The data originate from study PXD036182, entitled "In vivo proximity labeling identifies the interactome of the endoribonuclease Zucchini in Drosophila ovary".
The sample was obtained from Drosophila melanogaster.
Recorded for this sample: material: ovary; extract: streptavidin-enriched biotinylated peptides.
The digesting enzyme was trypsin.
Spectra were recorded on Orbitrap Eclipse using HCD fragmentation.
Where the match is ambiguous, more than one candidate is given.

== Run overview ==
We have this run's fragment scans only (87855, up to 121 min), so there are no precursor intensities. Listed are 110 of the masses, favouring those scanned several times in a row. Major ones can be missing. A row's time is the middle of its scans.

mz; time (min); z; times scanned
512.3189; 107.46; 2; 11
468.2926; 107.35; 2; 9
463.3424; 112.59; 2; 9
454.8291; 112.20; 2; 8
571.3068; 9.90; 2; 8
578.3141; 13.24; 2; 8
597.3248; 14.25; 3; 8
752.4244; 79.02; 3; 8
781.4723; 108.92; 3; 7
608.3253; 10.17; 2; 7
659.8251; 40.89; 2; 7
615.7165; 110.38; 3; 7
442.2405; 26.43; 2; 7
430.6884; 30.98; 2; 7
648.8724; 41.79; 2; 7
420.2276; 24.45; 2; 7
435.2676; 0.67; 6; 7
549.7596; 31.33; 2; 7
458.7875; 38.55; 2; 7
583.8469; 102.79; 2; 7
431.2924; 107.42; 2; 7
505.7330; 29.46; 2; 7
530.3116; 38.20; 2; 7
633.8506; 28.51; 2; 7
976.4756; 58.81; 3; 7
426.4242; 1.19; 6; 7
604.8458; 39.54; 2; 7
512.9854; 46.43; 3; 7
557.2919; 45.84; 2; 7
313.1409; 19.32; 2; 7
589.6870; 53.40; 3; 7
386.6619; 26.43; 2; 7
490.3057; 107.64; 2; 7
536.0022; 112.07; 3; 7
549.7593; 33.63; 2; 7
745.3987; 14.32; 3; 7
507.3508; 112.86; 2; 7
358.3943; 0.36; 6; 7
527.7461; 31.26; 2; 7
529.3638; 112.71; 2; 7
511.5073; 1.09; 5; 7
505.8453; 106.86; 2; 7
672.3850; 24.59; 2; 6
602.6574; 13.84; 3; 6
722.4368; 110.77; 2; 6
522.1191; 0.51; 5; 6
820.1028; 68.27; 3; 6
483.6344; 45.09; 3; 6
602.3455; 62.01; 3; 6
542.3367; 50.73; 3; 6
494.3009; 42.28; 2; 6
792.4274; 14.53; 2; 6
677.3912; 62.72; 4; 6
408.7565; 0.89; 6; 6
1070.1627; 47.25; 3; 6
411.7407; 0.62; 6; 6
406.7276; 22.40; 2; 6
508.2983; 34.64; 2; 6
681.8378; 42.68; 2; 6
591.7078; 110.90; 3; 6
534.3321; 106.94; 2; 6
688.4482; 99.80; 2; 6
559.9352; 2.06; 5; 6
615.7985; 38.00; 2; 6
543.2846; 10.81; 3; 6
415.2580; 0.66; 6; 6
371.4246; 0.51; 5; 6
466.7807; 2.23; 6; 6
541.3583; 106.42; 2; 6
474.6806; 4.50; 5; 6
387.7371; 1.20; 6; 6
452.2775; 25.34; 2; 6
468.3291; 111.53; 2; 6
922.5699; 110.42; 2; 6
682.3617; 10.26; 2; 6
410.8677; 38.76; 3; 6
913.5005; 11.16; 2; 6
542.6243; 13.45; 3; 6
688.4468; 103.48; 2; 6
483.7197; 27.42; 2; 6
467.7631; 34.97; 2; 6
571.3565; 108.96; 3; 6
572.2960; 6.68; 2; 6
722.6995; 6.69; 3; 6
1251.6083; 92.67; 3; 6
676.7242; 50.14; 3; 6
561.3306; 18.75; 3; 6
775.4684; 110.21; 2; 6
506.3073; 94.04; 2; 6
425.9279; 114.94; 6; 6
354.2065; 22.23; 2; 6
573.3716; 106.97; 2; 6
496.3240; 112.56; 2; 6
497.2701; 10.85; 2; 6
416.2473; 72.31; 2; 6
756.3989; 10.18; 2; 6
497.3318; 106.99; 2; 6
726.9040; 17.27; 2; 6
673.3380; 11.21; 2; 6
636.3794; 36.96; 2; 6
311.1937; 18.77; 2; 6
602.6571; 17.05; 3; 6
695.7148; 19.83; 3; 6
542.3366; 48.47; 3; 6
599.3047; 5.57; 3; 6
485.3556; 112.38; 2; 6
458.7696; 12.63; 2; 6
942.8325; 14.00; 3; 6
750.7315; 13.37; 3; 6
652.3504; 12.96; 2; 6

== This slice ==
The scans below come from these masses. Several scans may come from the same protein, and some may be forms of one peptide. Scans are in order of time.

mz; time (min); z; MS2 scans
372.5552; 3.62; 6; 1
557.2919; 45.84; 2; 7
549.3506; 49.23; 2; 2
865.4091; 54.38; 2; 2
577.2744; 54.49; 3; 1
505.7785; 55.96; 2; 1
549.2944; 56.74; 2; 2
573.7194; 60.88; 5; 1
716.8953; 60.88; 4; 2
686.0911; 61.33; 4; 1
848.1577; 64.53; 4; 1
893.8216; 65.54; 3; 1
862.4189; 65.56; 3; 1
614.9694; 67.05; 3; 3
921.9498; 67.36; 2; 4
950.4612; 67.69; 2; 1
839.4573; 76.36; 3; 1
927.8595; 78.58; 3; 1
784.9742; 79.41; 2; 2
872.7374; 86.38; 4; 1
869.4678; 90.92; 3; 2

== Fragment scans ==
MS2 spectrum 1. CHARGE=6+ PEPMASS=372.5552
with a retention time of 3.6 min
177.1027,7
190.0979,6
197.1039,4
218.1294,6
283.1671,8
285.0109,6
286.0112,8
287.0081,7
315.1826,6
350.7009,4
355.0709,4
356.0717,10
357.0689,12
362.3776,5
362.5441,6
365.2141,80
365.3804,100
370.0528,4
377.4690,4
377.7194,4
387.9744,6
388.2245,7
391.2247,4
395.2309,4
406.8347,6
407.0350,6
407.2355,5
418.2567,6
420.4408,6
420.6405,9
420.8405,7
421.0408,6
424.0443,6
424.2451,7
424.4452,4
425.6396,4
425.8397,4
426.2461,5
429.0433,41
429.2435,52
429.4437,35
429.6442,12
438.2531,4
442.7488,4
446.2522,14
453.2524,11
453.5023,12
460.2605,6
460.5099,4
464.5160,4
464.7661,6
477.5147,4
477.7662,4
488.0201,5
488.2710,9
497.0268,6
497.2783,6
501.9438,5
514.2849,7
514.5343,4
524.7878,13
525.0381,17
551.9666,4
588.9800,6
Peaks accounted for: no assignments
Plausible peptides: unknown

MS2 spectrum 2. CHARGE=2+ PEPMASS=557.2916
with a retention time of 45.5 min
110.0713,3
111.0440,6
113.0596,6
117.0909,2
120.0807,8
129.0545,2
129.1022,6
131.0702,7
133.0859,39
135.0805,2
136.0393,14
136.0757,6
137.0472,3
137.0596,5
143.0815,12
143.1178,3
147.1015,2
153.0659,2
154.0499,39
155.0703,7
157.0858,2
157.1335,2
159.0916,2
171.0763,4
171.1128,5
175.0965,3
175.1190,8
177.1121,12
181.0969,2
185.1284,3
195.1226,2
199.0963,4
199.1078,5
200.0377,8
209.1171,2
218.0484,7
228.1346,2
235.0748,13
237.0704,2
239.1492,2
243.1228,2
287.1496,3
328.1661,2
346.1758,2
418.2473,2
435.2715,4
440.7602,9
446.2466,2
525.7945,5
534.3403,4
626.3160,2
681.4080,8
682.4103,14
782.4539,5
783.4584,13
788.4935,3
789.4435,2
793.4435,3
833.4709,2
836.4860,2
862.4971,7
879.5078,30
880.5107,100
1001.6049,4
Peaks accounted for: 175.12 y1, 435.27 y3, 534.34 y4, 681.41 y5, 782.45 y6, 879.51 y7, 235.07 b2, 418.25 y3-NH3, 171.08 b2-CH4SO, 120.08 Imm-F
Plausible peptides: {"SM[Oxidation]PTFVFLR": 0.99}
Protein: Thioredoxin-1 (dhd, P47938)

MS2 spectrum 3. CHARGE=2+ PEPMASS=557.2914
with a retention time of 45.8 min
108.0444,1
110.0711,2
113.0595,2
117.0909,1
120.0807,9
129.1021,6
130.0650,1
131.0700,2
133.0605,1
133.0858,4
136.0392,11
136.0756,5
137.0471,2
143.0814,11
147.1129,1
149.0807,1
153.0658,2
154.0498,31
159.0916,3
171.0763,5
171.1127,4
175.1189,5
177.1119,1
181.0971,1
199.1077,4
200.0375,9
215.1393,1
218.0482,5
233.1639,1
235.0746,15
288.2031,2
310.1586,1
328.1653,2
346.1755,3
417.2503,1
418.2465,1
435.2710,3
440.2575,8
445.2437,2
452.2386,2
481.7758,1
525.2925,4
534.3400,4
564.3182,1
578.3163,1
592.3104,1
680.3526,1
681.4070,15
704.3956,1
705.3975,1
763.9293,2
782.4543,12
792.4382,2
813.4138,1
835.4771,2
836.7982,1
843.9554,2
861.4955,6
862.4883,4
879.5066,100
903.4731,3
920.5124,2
The same precursor as scan 2 and at about the same time. Recurring here: that scan's b2, y1, y3, y4, y5, y6 and y7.
Peaks accounted for: 175.12 y1, 288.20 y2, 435.27 y3, 534.34 y4, 681.41 y5, 782.45 y6, 879.51 y7, 440.26 y7++, 235.07 b2, 418.25 y3-NH3, 861.50 y7-H2O, 862.49 y7-NH3, 171.08 b2-CH4SO, 525.29 p-CH4SO++, 171.11 PT-CO internal, 181.10 PT-H2O internal, 199.11 PT internal, 328.17 PTF-H2O internal, 346.18 PTF internal, 445.24 PTFV internal, 592.31 PTFVF internal, 705.40 PTFVFL internal, 120.08 Imm-F
Plausible peptides: {"SM[Oxidation]PTFVFLR": 0.99}
Protein: Thioredoxin-1 (dhd, P47938)

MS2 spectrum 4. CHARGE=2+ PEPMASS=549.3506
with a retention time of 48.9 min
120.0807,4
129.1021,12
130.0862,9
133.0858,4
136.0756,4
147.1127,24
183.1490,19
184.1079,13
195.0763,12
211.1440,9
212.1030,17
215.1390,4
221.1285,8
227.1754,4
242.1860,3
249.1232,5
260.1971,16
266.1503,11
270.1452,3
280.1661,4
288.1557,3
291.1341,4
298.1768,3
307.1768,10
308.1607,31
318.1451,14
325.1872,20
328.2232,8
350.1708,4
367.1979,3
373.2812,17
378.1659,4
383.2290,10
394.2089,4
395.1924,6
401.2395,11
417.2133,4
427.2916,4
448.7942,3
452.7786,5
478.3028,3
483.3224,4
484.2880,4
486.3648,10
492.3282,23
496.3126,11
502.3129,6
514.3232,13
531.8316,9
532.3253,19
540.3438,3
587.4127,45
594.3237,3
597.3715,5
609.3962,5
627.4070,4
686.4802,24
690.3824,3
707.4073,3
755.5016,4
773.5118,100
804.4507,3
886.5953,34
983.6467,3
Peaks accounted for: 147.11 y1, 260.20 y2, 373.28 y3, 486.36 y4, 587.41 y5, 686.48 y6, 773.51 y7, 886.60 y8, 983.65 y9, 492.33 y9++, 212.10 b2, 325.19 b3, 129.10 y1-H2O, 130.09 y1-NH3, 242.19 y2-H2O, 755.50 y7-H2O, 483.32 y9-H2O++, 195.08 b2-NH3, 307.18 b3-H2O, 308.16 b3-NH3, 394.21 b4-H2O, 395.19 b4-NH3, 594.32 b6-H2O, 707.41 b7-H2O, 184.11 a2, 540.34 p-H2O++, 183.15 PL-CO internal, 211.14 PL internal, 215.14 TI internal, 227.18 IL internal, 270.15 SVT-H2O internal, 280.17 PLS-H2O internal, 288.16 SVT internal, 298.18 PLS internal, 328.22 TIL internal, 401.24 LSVT internal, 427.29 VTIL internal
Plausible peptides: {"NPLSVTILIK": 0.99}
Protein: Chaperonin containing TCP1 subunit 6 (CCT6, Q9VXQ5)

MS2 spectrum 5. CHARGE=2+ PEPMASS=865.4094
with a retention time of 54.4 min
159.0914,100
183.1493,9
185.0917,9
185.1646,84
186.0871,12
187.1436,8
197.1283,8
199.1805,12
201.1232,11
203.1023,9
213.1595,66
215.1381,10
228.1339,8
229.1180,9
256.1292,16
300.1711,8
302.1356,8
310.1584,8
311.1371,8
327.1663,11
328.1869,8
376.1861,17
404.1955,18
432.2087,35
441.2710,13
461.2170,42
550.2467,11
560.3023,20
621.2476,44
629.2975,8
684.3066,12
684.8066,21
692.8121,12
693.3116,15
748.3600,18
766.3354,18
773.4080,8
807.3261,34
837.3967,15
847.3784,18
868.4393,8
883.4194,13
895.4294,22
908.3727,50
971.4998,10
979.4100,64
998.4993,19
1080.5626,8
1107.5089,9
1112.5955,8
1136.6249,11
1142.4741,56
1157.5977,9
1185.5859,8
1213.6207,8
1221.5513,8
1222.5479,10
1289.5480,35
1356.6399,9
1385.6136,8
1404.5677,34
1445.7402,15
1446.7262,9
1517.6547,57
Peaks accounted for: 404.20 y3, 461.22 y4, 621.25 y5, 807.33 y6, 908.37 y7, 979.41 y8, 1142.47 y9, 1289.55 y10, 1404.57 y11, 1517.65 y12, 213.16 b2, 441.27 b4, 185.16 a2, 201.12 LD-CO internal, 229.12 LD internal, 311.14 FY internal, 328.19 VLD internal, 376.19 LDF internal, 159.09 Imm-W
Plausible peptides: {"IVLDFYATWC[Carbamidomethyl]GPC[Carbamidomethyl]K": 0.99}
Protein: Thioredoxin-1 (dhd, P47938)

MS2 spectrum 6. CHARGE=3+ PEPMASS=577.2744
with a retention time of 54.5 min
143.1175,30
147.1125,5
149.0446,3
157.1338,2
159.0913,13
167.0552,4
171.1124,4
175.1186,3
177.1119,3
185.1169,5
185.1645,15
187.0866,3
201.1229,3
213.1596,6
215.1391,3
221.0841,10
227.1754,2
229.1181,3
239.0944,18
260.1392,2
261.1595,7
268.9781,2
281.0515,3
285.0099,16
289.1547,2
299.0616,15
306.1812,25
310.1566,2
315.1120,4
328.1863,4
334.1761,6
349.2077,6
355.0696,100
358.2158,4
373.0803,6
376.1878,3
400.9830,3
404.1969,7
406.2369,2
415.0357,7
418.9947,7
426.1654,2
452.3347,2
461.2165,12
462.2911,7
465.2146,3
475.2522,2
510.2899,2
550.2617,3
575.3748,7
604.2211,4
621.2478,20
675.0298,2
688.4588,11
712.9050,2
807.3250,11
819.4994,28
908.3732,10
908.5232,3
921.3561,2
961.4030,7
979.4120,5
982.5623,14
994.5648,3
The same neutral mass as scan 5, in a different charge state and at about the same time. Recurring here: that scan's b2, y3, y4, y5, y6, y7 and y8.
Peaks accounted for: 147.11 y1, 404.20 y3, 461.22 y4, 621.25 y5, 807.33 y6, 908.37 y7, 979.41 y8, 213.16 b2, 604.22 y5-NH3, 961.40 y8-H2O, 185.16 a2, 315.11 C[Carbamidomethyl]GP internal, 328.19 VLD internal, 376.19 LDF internal, 426.17 DFY internal, 475.25 VLDF internal, 159.09 Imm-W
Plausible peptides: {"IVLDFYATWC[Carbamidomethyl]GPC[Carbamidomethyl]K": 0.99}
Protein: Thioredoxin-1 (dhd, P47938)

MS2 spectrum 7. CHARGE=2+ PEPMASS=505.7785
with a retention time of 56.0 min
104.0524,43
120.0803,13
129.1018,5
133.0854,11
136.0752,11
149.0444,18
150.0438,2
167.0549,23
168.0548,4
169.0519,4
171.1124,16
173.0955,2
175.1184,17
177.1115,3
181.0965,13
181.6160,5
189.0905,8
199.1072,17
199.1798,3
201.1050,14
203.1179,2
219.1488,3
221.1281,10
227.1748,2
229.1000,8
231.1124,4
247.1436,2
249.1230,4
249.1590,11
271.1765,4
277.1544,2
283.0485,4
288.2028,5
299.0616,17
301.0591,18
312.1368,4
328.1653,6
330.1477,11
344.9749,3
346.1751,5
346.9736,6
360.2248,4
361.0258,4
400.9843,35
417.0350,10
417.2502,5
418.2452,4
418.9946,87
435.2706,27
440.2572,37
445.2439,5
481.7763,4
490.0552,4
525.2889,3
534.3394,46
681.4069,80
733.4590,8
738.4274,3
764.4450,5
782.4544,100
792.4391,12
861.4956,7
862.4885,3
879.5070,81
Against scan 3, this peptide measures about 103.03 Da lighter. Recurring here: scan 3's y1, y2, y3, y4, y5, y6, y7 and y7++.
Peaks accounted for: 175.12 y1, 288.20 y2, 435.27 y3, 534.34 y4, 681.41 y5, 782.45 y6, 879.51 y7, 440.26 y7++, 229.10 b2, 330.15 b3, 271.18 y2-NH3, 418.25 y3-NH3, 764.45 y6-H2O, 861.50 y7-H2O, 862.49 y7-NH3, 312.14 b3-H2O, 201.11 a2, 171.11 PT-CO internal, 181.10 PT-H2O internal, 199.11 PT internal, 219.15 FV-CO internal, 221.13 TF-CO internal, 231.11 TF-H2O internal, 247.14 FV internal, 249.12 TF internal, 328.17 PTF-H2O internal, 346.18 PTF internal, 360.22 VFL internal, 445.24 PTFV internal, 104.05 Imm-M, 120.08 Imm-F
Plausible peptides: {"MPTFVFLR": 0.99}
Protein: Thioredoxin-1 (dhd, P47938)

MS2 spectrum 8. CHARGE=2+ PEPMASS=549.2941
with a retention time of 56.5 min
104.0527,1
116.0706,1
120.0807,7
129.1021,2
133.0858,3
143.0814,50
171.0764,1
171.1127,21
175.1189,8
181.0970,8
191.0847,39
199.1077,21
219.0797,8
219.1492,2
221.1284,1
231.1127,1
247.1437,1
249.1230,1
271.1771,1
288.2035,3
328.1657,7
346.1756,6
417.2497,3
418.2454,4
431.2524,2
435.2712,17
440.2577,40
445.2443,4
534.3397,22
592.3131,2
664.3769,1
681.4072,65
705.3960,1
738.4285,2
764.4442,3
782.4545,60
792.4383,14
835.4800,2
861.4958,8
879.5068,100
Compared with scan 3, the neutral mass is about 15.99 Da lighter. Recurring here: that scan's y1, y2, y3, y4, y5, y6, y7 and y7++. Shifted by that mass: that scan's b2 to 219.08.
Peaks accounted for: 175.12 y1, 288.20 y2, 435.27 y3, 534.34 y4, 681.41 y5, 782.45 y6, 879.51 y7, 440.26 y7++, 219.08 b2, 271.18 y2-NH3, 418.25 y3-NH3, 664.38 y5-NH3, 764.44 y6-H2O, 861.50 y7-H2O, 431.25 y7-H2O++, 191.08 a2, 171.11 PT-CO internal, 181.10 PT-H2O internal, 199.11 PT internal, 219.15 FV-CO internal, 221.13 TF-CO internal, 231.11 TF-H2O internal, 247.14 FV internal, 249.12 TF internal, 328.17 PTF-H2O internal, 346.18 PTF internal, 445.24 PTFV internal, 592.31 PTFVF internal, 705.40 PTFVFL internal, 104.05 Imm-M, 120.08 Imm-F
Plausible peptides: {"SMPTFVFLR": 0.99}
Protein: Thioredoxin-1 (dhd, P47938)

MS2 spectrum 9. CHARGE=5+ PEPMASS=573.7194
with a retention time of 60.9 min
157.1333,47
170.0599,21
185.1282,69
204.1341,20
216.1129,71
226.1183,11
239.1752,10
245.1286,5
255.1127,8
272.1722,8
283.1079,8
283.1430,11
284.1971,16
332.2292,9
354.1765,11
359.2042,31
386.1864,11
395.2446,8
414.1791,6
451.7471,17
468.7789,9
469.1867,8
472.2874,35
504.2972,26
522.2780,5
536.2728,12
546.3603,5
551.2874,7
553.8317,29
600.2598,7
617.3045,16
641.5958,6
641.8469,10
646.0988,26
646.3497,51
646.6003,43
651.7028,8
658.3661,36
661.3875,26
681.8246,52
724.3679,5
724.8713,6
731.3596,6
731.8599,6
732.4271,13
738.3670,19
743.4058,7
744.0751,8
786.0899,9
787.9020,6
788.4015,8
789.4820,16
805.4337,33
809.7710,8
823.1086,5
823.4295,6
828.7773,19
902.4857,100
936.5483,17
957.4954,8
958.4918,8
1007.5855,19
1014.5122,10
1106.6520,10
Peaks accounted for: 204.13 y2, 332.23 y3, 546.36 y5, 661.39 y6, 789.48 y7, 395.24 y7++, 936.55 y8, 468.78 y8++, 1007.59 y9, 504.30 y9++, 1106.65 y10, 553.83 y10++, 743.41 y19+++, 786.09 y21+++, 809.77 y22+++, 828.78 y23+++, 185.13 b2, 284.20 b3, 157.13 a2, 226.12 PGA internal, 354.18 PGAGA internal
Plausible peptides: {"ALVPGAGAFEVRAYNELVAFKDTIKGK": 0.99}
Protein: Chaperonin containing TCP1 subunit 6 (CCT6, Q9VXQ5)

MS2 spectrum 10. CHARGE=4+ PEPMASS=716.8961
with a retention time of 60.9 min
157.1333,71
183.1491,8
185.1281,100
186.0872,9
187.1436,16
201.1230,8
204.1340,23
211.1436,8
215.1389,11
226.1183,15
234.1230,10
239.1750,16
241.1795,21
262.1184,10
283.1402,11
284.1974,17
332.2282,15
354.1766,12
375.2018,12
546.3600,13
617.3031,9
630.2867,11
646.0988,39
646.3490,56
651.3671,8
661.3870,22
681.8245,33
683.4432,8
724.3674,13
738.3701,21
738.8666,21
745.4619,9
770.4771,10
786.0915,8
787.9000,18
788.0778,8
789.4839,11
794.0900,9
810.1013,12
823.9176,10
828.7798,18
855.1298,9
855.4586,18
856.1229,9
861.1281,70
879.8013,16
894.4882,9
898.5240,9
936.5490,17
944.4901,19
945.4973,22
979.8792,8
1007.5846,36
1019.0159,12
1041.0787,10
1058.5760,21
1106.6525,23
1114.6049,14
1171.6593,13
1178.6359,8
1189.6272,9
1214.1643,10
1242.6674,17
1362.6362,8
The same neutral mass as scan 9, in a different charge state and at about the same time. Shared peaks include that scan's y5, y6, y7, y8, y9, y10, y21+++ and y23+++.
Peaks accounted for: 204.13 y2, 332.23 y3, 546.36 y5, 661.39 y6, 789.48 y7, 936.55 y8, 1007.58 y9, 1106.65 y10, 651.37 y17+++, 1041.08 y18++, 1114.60 y19++, 1178.64 y21++, 786.09 y21+++, 1214.16 y22++, 1242.67 y23++, 828.78 y23+++, 861.13 y24+++, 646.10 y24++++, 185.13 b2, 284.20 b3, 157.13 a2, 186.09 GAG internal, 187.14 TI-CO internal, 215.14 TI internal, 226.12 PGA internal, 283.14 PGAG internal, 354.18 PGAGA internal, 646.35 y24++++ M+1
Plausible peptides: {"ALVPGAGAFEVRAYNELVAFKDTIKGK": 0.99}
Protein: Chaperonin containing TCP1 subunit 6 (CCT6, Q9VXQ5)

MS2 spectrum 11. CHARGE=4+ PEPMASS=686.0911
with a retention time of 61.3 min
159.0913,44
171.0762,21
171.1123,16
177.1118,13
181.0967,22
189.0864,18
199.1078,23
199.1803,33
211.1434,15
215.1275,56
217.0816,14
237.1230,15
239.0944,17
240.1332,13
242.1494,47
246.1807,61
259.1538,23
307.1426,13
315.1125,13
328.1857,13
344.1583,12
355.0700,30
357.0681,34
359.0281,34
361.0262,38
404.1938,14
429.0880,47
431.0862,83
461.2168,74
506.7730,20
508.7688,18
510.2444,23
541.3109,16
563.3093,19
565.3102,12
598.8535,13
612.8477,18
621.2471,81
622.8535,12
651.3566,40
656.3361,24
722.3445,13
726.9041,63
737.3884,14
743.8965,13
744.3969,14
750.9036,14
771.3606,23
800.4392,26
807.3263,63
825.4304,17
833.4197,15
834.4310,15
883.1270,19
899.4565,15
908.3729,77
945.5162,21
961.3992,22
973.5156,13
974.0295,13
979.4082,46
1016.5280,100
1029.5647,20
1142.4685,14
Compared with scan 5, this peptide measures about 1011.53 Da heavier. The peaks in common include that scan's y3, y4, y5, y6, y7, y8 and y9.
Peaks accounted for: 307.14 y2, 404.19 y3, 461.22 y4, 621.25 y5, 807.33 y6, 908.37 y7, 979.41 y8, 1142.47 y9, 541.31 b5, 656.34 b6, 771.36 b7, 899.46 b8, 506.77 b9++, 563.31 b10++, 612.85 b11++, 726.90 b13++, 800.44 b14++, 961.40 y8-H2O, 315.11 C[Carbamidomethyl]GP internal, 328.19 VLD internal, 159.09 Imm-W
Plausible peptides: {"RIEAADDKLIVLDFYATWC[Carbamidomethyl]GPC[Carbamidomethyl]K": 0.99}
Protein: Thioredoxin-1 (dhd, P47938)

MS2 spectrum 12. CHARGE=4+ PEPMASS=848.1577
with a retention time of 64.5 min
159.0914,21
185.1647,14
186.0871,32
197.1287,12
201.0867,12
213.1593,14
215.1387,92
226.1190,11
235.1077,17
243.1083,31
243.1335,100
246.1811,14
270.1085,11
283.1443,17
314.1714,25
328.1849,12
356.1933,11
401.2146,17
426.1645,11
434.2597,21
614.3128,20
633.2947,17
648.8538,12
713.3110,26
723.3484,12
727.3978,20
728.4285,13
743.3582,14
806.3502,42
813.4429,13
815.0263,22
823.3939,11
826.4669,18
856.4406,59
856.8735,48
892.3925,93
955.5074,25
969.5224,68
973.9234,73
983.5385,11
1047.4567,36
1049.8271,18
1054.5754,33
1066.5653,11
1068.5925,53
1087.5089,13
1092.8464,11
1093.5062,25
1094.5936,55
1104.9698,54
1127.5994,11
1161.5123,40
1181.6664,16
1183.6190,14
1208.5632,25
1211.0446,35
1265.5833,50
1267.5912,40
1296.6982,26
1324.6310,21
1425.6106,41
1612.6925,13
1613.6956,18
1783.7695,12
Peaks accounted for: 246.18 y2, 434.26 y4, 1208.56 y10, 1265.58 y11, 633.29 y11++, 1425.61 y12, 713.31 y12++, 806.35 y13++, 856.87 y14++, 1783.77 y15, 892.39 y15++, 973.92 y16++, 1047.46 y17++, 1104.97 y18++, 1161.51 y19++, 1211.04 y20++, 1267.59 y21++, 1049.83 y27+++, 1092.85 y28+++, 243.13 b2, 314.17 b3, 743.36 b7, 856.44 b8, 969.52 b9, 1068.59 b10, 1181.67 b11, 1296.70 b12, 648.85 b12++, 1093.51 y9-H2O, 215.14 a2, 185.16 IV-CO internal, 201.09 EA internal, 213.16 IV internal, 235.11 YA internal, 328.18 VLD internal, 426.16 DFY internal, 159.09 Imm-W
Plausible peptides: {"IEAADDKLIVLDFYATWC[Carbamidomethyl]GPC[Carbamidomethyl]KEMESTVK": 0.99}
Protein: Thioredoxin-1 (dhd, P47938)

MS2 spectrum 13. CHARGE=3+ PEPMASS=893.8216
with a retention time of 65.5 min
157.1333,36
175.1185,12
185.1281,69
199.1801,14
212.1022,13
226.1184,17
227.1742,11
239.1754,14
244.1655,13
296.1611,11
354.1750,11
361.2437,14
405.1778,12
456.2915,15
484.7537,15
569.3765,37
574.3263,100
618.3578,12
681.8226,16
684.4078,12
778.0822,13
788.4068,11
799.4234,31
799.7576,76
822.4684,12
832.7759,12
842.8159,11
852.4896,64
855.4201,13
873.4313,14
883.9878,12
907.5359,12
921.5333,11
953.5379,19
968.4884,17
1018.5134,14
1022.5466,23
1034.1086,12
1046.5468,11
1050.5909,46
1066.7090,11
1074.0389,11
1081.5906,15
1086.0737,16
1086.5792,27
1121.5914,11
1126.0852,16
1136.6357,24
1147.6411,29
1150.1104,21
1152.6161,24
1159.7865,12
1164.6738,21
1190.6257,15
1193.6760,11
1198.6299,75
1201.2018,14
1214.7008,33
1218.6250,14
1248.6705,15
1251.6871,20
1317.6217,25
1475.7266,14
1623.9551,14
Against scan 10, this peptide measures about 185.11 Da lighter. The peaks in common include scan 10's b2. Moved by the same mass, divided by the ion's charge: scan 10's y5 to 361.24 (y3 here), y9 to 822.47 (y7 here), y10 to 921.53 (y8 here), y21++ to 1086.07 (y19++ here), y22++ to 1121.59 (y20++ here).
Peaks accounted for: 361.24 y3, 822.47 y7, 921.53 y8, 883.99 y15++, 1086.07 y19++, 1121.59 y20++, 1150.11 y21++, 1198.63 y22++, 799.42 y22+++, 185.13 b2, 157.13 a2, 226.12 PGA internal, 354.18 PGAGA internal, 405.18 GAFE internal, 799.76 y22+++ M+1, 1086.58 y19++ M+1
Plausible peptides: {"ALVPGAGAFEVRAYNELVAFKDTIK": 0.90}
Protein: Chaperonin containing TCP1 subunit 6 (CCT6, Q9VXQ5)
Another precursor seems to contribute: LLTQARPQLDVFLKYAKVELTPPTPADIPAIR/4 at m/z 894.52, with 175.12 y1, 227.17 b2, 456.29 y4, 569.38 y5, 852.49 y8, 953.54 y9, 1050.59 y10, 1136.64 b10, 1147.64 y11, 1623.96 b14

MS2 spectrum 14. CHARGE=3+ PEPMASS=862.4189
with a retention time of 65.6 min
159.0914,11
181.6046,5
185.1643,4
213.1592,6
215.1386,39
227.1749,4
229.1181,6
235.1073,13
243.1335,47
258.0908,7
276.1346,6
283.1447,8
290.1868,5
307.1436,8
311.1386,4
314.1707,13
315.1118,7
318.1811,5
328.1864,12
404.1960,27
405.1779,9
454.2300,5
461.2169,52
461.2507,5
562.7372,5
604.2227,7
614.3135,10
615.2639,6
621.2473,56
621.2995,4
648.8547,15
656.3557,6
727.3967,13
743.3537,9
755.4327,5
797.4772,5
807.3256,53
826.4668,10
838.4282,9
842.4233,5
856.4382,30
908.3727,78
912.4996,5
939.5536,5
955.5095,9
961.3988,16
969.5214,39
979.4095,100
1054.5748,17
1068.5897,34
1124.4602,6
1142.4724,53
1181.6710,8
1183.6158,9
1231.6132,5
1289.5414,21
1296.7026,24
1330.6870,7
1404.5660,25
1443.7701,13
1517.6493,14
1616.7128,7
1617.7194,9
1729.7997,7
Compared with scan 11, this peptide measures about 156.10 Da lighter. Shared peaks include scan 11's y2, y3, y4, y5, y6, y7, y8 and y9. Shifted by that mass, divided by the ion's charge: that scan's b7 to 615.26 (b6 here), b8 to 743.35 (b7 here), b13++ to 648.85 (b12++ here).
Peaks accounted for: 307.14 y2, 404.20 y3, 461.22 y4, 621.25 y5, 807.33 y6, 908.37 y7, 979.41 y8, 1142.47 y9, 1289.54 y10, 1404.57 y11, 1517.65 y12, 1616.71 y13, 1729.80 y14, 243.13 b2, 314.17 b3, 615.26 b6, 743.35 b7, 856.44 b8, 969.52 b9, 1068.59 b10, 1181.67 b11, 1296.70 b12, 648.85 b12++, 1443.77 b13, 604.22 y5-NH3, 961.40 y8-H2O, 1124.46 y9-H2O, 562.74 y9-H2O++, 838.43 b8-H2O, 215.14 a2, 185.16 IV-CO internal, 213.16 IV internal, 227.17 LI internal, 229.12 LD internal, 235.11 YA internal, 258.09 PC[Carbamidomethyl] internal, 283.14 FY-CO internal, 311.14 FY internal, 315.11 C[Carbamidomethyl]GP internal, 328.19 VLD internal, 159.09 Imm-W, 1617.72 y13 M+1
Plausible peptides: {"IEAADDKLIVLDFYATWC[Carbamidomethyl]GPC[Carbamidomethyl]K": 0.99}
Protein: Thioredoxin-1 (dhd, P47938)

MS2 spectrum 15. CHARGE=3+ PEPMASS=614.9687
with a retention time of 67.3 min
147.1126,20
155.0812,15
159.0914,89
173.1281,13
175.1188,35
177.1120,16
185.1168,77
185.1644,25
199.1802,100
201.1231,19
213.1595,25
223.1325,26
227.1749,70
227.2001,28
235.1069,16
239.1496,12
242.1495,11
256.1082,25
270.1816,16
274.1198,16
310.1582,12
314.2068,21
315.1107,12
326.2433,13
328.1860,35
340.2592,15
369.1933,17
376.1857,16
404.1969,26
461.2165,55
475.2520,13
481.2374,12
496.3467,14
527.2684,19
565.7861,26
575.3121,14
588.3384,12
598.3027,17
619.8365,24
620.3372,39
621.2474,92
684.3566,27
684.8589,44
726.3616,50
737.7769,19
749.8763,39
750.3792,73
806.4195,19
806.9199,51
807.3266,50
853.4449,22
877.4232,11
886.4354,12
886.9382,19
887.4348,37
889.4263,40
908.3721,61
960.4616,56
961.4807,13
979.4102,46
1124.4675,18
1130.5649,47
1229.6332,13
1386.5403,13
Compared with scan 5, the neutral mass is about 113.08 Da heavier. Recurring here: scan 5's y3, y4, y5, y6, y7 and y8. Moved by the same mass: scan 5's b2 to 326.24 (b3 here).
Peaks accounted for: 147.11 y1, 404.20 y3, 461.22 y4, 621.25 y5, 807.33 y6, 908.37 y7, 979.41 y8, 227.17 b2, 326.24 b3, 1124.47 y9-H2O, 199.18 a2, 315.11 C[Carbamidomethyl]GP internal, 328.19 VLD internal, 376.19 LDF internal, 475.25 VLDF internal, 159.09 Imm-W
Plausible peptides: {"LIVLDFYATWC[Carbamidomethyl]GPC[Carbamidomethyl]K": 0.99}
Protein: Thioredoxin-1 (dhd, P47938)

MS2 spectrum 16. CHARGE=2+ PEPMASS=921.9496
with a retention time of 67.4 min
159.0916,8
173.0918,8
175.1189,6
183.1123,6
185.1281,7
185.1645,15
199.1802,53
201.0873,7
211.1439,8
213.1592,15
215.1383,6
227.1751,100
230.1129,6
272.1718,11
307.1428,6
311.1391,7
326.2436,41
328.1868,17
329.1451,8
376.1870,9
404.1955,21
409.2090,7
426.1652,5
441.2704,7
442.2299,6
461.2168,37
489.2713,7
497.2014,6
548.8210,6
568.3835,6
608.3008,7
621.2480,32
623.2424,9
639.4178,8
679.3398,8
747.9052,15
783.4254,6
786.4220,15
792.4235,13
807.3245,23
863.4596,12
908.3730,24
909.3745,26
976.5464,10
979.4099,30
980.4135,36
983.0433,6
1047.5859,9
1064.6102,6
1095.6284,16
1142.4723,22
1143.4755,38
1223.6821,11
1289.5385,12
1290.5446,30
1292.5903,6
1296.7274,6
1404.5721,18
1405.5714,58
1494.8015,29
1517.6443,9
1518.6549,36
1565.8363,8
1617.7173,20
Same neutral mass as scan 15, at another charge and at about the same time. The peaks in common include scan 15's b2, b3, y3, y4, y5, y6, y7 and y8.
Peaks accounted for: 307.14 y2, 404.20 y3, 461.22 y4, 621.25 y5, 807.32 y6, 908.37 y7, 979.41 y8, 1142.47 y9, 1289.54 y10, 1404.57 y11, 1517.64 y12, 227.18 b2, 326.24 b3, 199.18 a2, 173.09 AT internal, 185.16 IV-CO internal, 213.16 IV internal, 311.14 FY internal, 328.19 VLD internal, 376.19 LDF internal, 426.17 DFY internal, 441.27 IVLD internal, 497.20 DFYA internal, 159.09 Imm-W, 909.37 y7 M+1, 980.41 y8 M+1
Plausible peptides: {"LIVLDFYATWC[Carbamidomethyl]GPC[Carbamidomethyl]K": 0.99}
Protein: Thioredoxin-1 (dhd, P47938)

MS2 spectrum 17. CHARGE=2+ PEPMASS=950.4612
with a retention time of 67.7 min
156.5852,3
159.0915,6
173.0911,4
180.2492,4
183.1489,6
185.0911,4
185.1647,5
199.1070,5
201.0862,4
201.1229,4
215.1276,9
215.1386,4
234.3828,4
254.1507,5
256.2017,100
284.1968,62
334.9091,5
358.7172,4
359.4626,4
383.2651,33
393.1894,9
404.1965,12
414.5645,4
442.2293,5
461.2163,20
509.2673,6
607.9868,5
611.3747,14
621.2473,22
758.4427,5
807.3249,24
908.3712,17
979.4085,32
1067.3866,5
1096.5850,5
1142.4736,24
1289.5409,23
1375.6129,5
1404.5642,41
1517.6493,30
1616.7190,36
Relative to scan 16, this peptide measures about 57.02 Da heavier. Shared peaks include that scan's y5, y6, y7, y8, y9, y10, y11 and y12. Shifted by that mass: that scan's b2 to 284.20, b3 to 383.27.
Peaks accounted for: 404.20 y3, 461.22 y4, 621.25 y5, 807.32 y6, 908.37 y7, 979.41 y8, 1142.47 y9, 1289.54 y10, 1404.56 y11, 1517.65 y12, 1616.72 y13, 284.20 b2, 383.27 b3, 611.37 b5, 758.44 b6, 256.20 a2, 173.09 AT internal, 159.09 Imm-W
Plausible peptides: {"[Carbamidomethyl]-LIVLDFYATWC[Carbamidomethyl]GPC[Carbamidomethyl]K": 0.65}
Protein: Thioredoxin-1 (dhd, P47938), if the peptide is right

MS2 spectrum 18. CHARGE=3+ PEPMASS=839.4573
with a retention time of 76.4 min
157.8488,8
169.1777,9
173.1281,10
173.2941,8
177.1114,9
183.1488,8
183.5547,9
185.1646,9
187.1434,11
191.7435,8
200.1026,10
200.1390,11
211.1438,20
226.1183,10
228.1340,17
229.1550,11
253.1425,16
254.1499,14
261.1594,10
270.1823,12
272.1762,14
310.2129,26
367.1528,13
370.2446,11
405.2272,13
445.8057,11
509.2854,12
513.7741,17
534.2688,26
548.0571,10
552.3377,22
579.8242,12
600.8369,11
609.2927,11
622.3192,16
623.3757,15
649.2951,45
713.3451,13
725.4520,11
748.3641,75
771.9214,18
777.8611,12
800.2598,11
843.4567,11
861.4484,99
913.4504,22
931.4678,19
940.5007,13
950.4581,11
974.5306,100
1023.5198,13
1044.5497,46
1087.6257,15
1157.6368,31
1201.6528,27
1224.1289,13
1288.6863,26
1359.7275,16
Peaks accounted for: 405.23 y3, 534.27 y4, 649.30 y5, 748.36 y6, 861.45 y7, 974.53 y8, 1087.63 y9, 1201.65 y10, 1288.69 y11, 1359.73 y12, 370.24 b3, 931.47 b8, 1044.55 b9, 1157.64 b10, 771.92 b14++, 177.11 b3-NH3++, 913.45 b8-H2O, 513.77 b9-H2O++, 200.14 LN-CO internal, 228.13 LN internal
Plausible peptides: {"KQILNSC[Carbamidomethyl]SIIASNLLLVDEVMR": 0.99}
Protein: Chaperonin containing TCP1 subunit 6 (CCT6, Q9VXQ5)

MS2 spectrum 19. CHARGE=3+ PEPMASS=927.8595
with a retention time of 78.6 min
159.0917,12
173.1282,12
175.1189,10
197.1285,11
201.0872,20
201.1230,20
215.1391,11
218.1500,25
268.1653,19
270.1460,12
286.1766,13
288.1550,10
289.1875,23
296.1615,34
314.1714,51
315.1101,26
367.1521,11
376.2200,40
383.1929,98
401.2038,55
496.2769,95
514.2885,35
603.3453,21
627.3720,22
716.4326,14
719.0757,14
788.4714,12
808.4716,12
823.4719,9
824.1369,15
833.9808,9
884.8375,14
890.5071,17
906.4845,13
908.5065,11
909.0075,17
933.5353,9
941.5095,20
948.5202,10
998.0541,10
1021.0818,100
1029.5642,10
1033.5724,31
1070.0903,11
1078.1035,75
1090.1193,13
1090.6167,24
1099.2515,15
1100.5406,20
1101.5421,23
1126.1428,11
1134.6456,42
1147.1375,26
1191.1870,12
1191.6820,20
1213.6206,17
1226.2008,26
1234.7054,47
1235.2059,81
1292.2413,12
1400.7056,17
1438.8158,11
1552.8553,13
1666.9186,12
Peaks accounted for: 218.15 y2, 289.19 y3, 376.22 y4, 603.35 y6, 716.43 y7, 808.47 y16++, 908.51 y18++, 1021.08 y20++, 1078.10 y21++, 1134.65 y22++, 1191.19 y23++, 1234.71 y24++, 823.47 y24+++, 201.09 b2, 314.17 b3, 401.20 b4, 514.29 b5, 627.37 b6, 941.51 b18++, 998.05 b19++, 1033.57 b20++, 1090.12 b21++, 1147.14 b22++, 201.12 y2-NH3, 1126.14 y22-NH3++, 1226.20 y24-NH3++, 296.16 b3-H2O, 383.19 b4-H2O, 496.28 b5-H2O, 286.18 a3, 270.15 SIS-H2O internal, 288.16 SIS internal, 909.01 y18++ M+1, 1090.62 b21++ M+1, 1191.68 y23++ M+1, 1235.21 y24++ M+1
Plausible peptides: {"[Acetyl]-ASISLLNPKAEFARAAQALAINISAAK": 0.99}
Protein: Chaperonin containing TCP1 subunit 6 (CCT6, Q9VXQ5)

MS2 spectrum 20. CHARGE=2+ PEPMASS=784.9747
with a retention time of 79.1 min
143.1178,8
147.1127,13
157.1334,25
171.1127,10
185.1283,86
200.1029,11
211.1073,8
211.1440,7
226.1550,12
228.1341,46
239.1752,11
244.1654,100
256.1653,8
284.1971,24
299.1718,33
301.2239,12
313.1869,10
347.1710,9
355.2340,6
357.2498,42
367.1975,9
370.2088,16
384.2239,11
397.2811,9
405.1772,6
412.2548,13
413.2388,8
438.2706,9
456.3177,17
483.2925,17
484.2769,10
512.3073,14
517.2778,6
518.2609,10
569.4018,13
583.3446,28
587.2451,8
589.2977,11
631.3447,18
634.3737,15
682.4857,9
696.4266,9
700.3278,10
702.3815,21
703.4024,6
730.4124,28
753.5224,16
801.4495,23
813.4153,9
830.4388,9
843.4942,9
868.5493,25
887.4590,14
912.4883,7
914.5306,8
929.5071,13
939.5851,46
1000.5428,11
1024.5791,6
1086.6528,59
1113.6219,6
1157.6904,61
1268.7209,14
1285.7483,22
Peaks accounted for: 147.11 y1, 244.17 y2, 357.25 y3, 456.32 y4, 569.40 y5, 682.49 y6, 753.52 y7, 868.55 y8, 939.59 y9, 1086.65 y10, 1157.69 y11, 1285.75 y12, 185.13 b2, 284.20 b3, 412.25 b4, 483.29 b5, 887.46 b9, 1000.54 b10, 1113.62 b11, 226.16 y2-H2O, 1268.72 y12-NH3, 634.37 y12-H2O++, 157.13 a2, 143.12 AV-CO internal, 171.11 AV internal, 200.10 QA internal, 211.14 IP internal, 228.13 VQ internal, 299.17 AVQ internal, 347.17 QAF internal, 370.21 AVQA internal, 397.28 ALLV internal, 405.18 AFAD internal, 413.24 DALL internal
Plausible peptides: {"LAVQAFADALLVIPK": 0.99}
Protein: Chaperonin containing TCP1 subunit 6 (CCT6, Q9VXQ5)

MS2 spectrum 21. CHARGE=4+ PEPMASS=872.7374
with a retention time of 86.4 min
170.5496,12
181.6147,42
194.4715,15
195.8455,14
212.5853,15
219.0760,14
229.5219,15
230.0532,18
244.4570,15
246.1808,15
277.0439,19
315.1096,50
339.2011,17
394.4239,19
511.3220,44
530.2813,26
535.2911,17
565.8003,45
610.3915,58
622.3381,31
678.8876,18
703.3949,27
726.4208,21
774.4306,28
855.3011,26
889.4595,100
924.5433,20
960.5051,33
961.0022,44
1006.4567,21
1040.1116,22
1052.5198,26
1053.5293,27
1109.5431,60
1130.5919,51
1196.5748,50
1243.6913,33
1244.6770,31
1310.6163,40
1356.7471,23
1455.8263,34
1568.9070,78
Peaks accounted for: 246.18 y2, 703.39 y6, 774.43 y7, 889.46 y8, 1052.52 y9, 1109.54 y10, 1196.57 y11, 1310.62 y12, 960.51 y18++, 726.42 b7, 530.28 b10++, 1130.59 b11, 565.80 b11++, 622.34 b12++, 1356.75 b13, 678.89 b13++, 1455.83 b14, 1568.91 b15, 1040.11 b20++, 511.32 PKTLA internal, 610.39 PKTLAV internal, 961.00 y18++ M+1, 1053.53 y9 M+1
Plausible peptides: {"SRLAVQAFADALLVIPKTLAVNSGYDAQDTIVK": 0.99}
Protein: Chaperonin containing TCP1 subunit 6 (CCT6, Q9VXQ5)

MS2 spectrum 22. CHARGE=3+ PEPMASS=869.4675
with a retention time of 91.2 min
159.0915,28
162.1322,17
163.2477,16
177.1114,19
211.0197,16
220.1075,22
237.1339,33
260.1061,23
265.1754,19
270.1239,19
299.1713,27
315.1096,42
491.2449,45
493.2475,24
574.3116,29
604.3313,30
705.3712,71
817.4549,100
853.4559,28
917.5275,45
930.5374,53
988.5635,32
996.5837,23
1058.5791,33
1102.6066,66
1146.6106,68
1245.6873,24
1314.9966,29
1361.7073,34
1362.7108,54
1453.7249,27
Peaks accounted for: 491.24 y5, 604.33 y6, 705.37 y7, 917.53 y9, 988.56 y10, 1102.61 y11, 1361.71 y13, 237.13 b2, 817.45 b8, 930.54 b9, 1146.61 b11, 1245.69 b12, 1058.58 b20++, 260.11 VC[Carbamidomethyl] internal, 1362.71 y13 M+1
Plausible peptides: {"VHPALADLLTDVC[Carbamidomethyl]VNAVLTIASADK": 0.90}
Protein: Chaperonin containing TCP1 subunit 6 (CCT6, Q9VXQ5)

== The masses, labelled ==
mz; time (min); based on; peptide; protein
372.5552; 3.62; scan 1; no label; -
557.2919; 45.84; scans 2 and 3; SM[Oxidation]PTFVFLR; dhd
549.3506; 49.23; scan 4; NPLSVTILIK; CCT6
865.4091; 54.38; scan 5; IVLDFYATWC[Carbamidomethyl]GPC[Carbamidomethyl]K; dhd
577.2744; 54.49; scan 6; IVLDFYATWC[Carbamidomethyl]GPC[Carbamidomethyl]K; dhd
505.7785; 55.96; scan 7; MPTFVFLR; dhd
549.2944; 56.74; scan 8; SMPTFVFLR; dhd
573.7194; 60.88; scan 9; ALVPGAGAFEVRAYNELVAFKDTIKGK; CCT6
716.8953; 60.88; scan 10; ALVPGAGAFEVRAYNELVAFKDTIKGK; CCT6
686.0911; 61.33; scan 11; RIEAADDKLIVLDFYATWC[Carbamidomethyl]GPC[Carbamidomethyl]K; dhd
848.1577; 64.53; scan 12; IEAADDKLIVLDFYATWC[Carbamidomethyl]GPC[Carbamidomethyl]KEMESTVK; dhd
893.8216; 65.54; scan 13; ALVPGAGAFEVRAYNELVAFKDTIK; CCT6
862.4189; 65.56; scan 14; IEAADDKLIVLDFYATWC[Carbamidomethyl]GPC[Carbamidomethyl]K; dhd
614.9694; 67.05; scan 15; LIVLDFYATWC[Carbamidomethyl]GPC[Carbamidomethyl]K; dhd
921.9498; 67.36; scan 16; LIVLDFYATWC[Carbamidomethyl]GPC[Carbamidomethyl]K; dhd
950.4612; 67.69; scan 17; [Carbamidomethyl]-LIVLDFYATWC[Carbamidomethyl]GPC[Carbamidomethyl]K (uncertain); dhd, if the peptide is right
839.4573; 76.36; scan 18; KQILNSC[Carbamidomethyl]SIIASNLLLVDEVMR; CCT6
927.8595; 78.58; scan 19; [Acetyl]-ASISLLNPKAEFARAAQALAINISAAK; CCT6
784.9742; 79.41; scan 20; LAVQAFADALLVIPK; CCT6
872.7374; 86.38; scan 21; SRLAVQAFADALLVIPKTLAVNSGYDAQDTIVK; CCT6
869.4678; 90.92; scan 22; VHPALADLLTDVC[Carbamidomethyl]VNAVLTIASADK; CCT6

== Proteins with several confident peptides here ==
- Scans 2, 3, 5, 6, 7, 8, 11, 12, 14, 15 and 16: 7 peptides of Thioredoxin-1 (dhd, P47938). These scans cover residues 13-42 and 73-81 of its 107 residues. Scan 17 may belong here too.
- Scans 4, 9, 10, 13, 18, 19, 20, 21 and 22: 8 peptides of Chaperonin containing TCP1 subunit 6 (CCT6, Q9VXQ5). These scans cover residues 2-28, 160-184, 370-379, 408-467 and 504-525 of its 533 residues.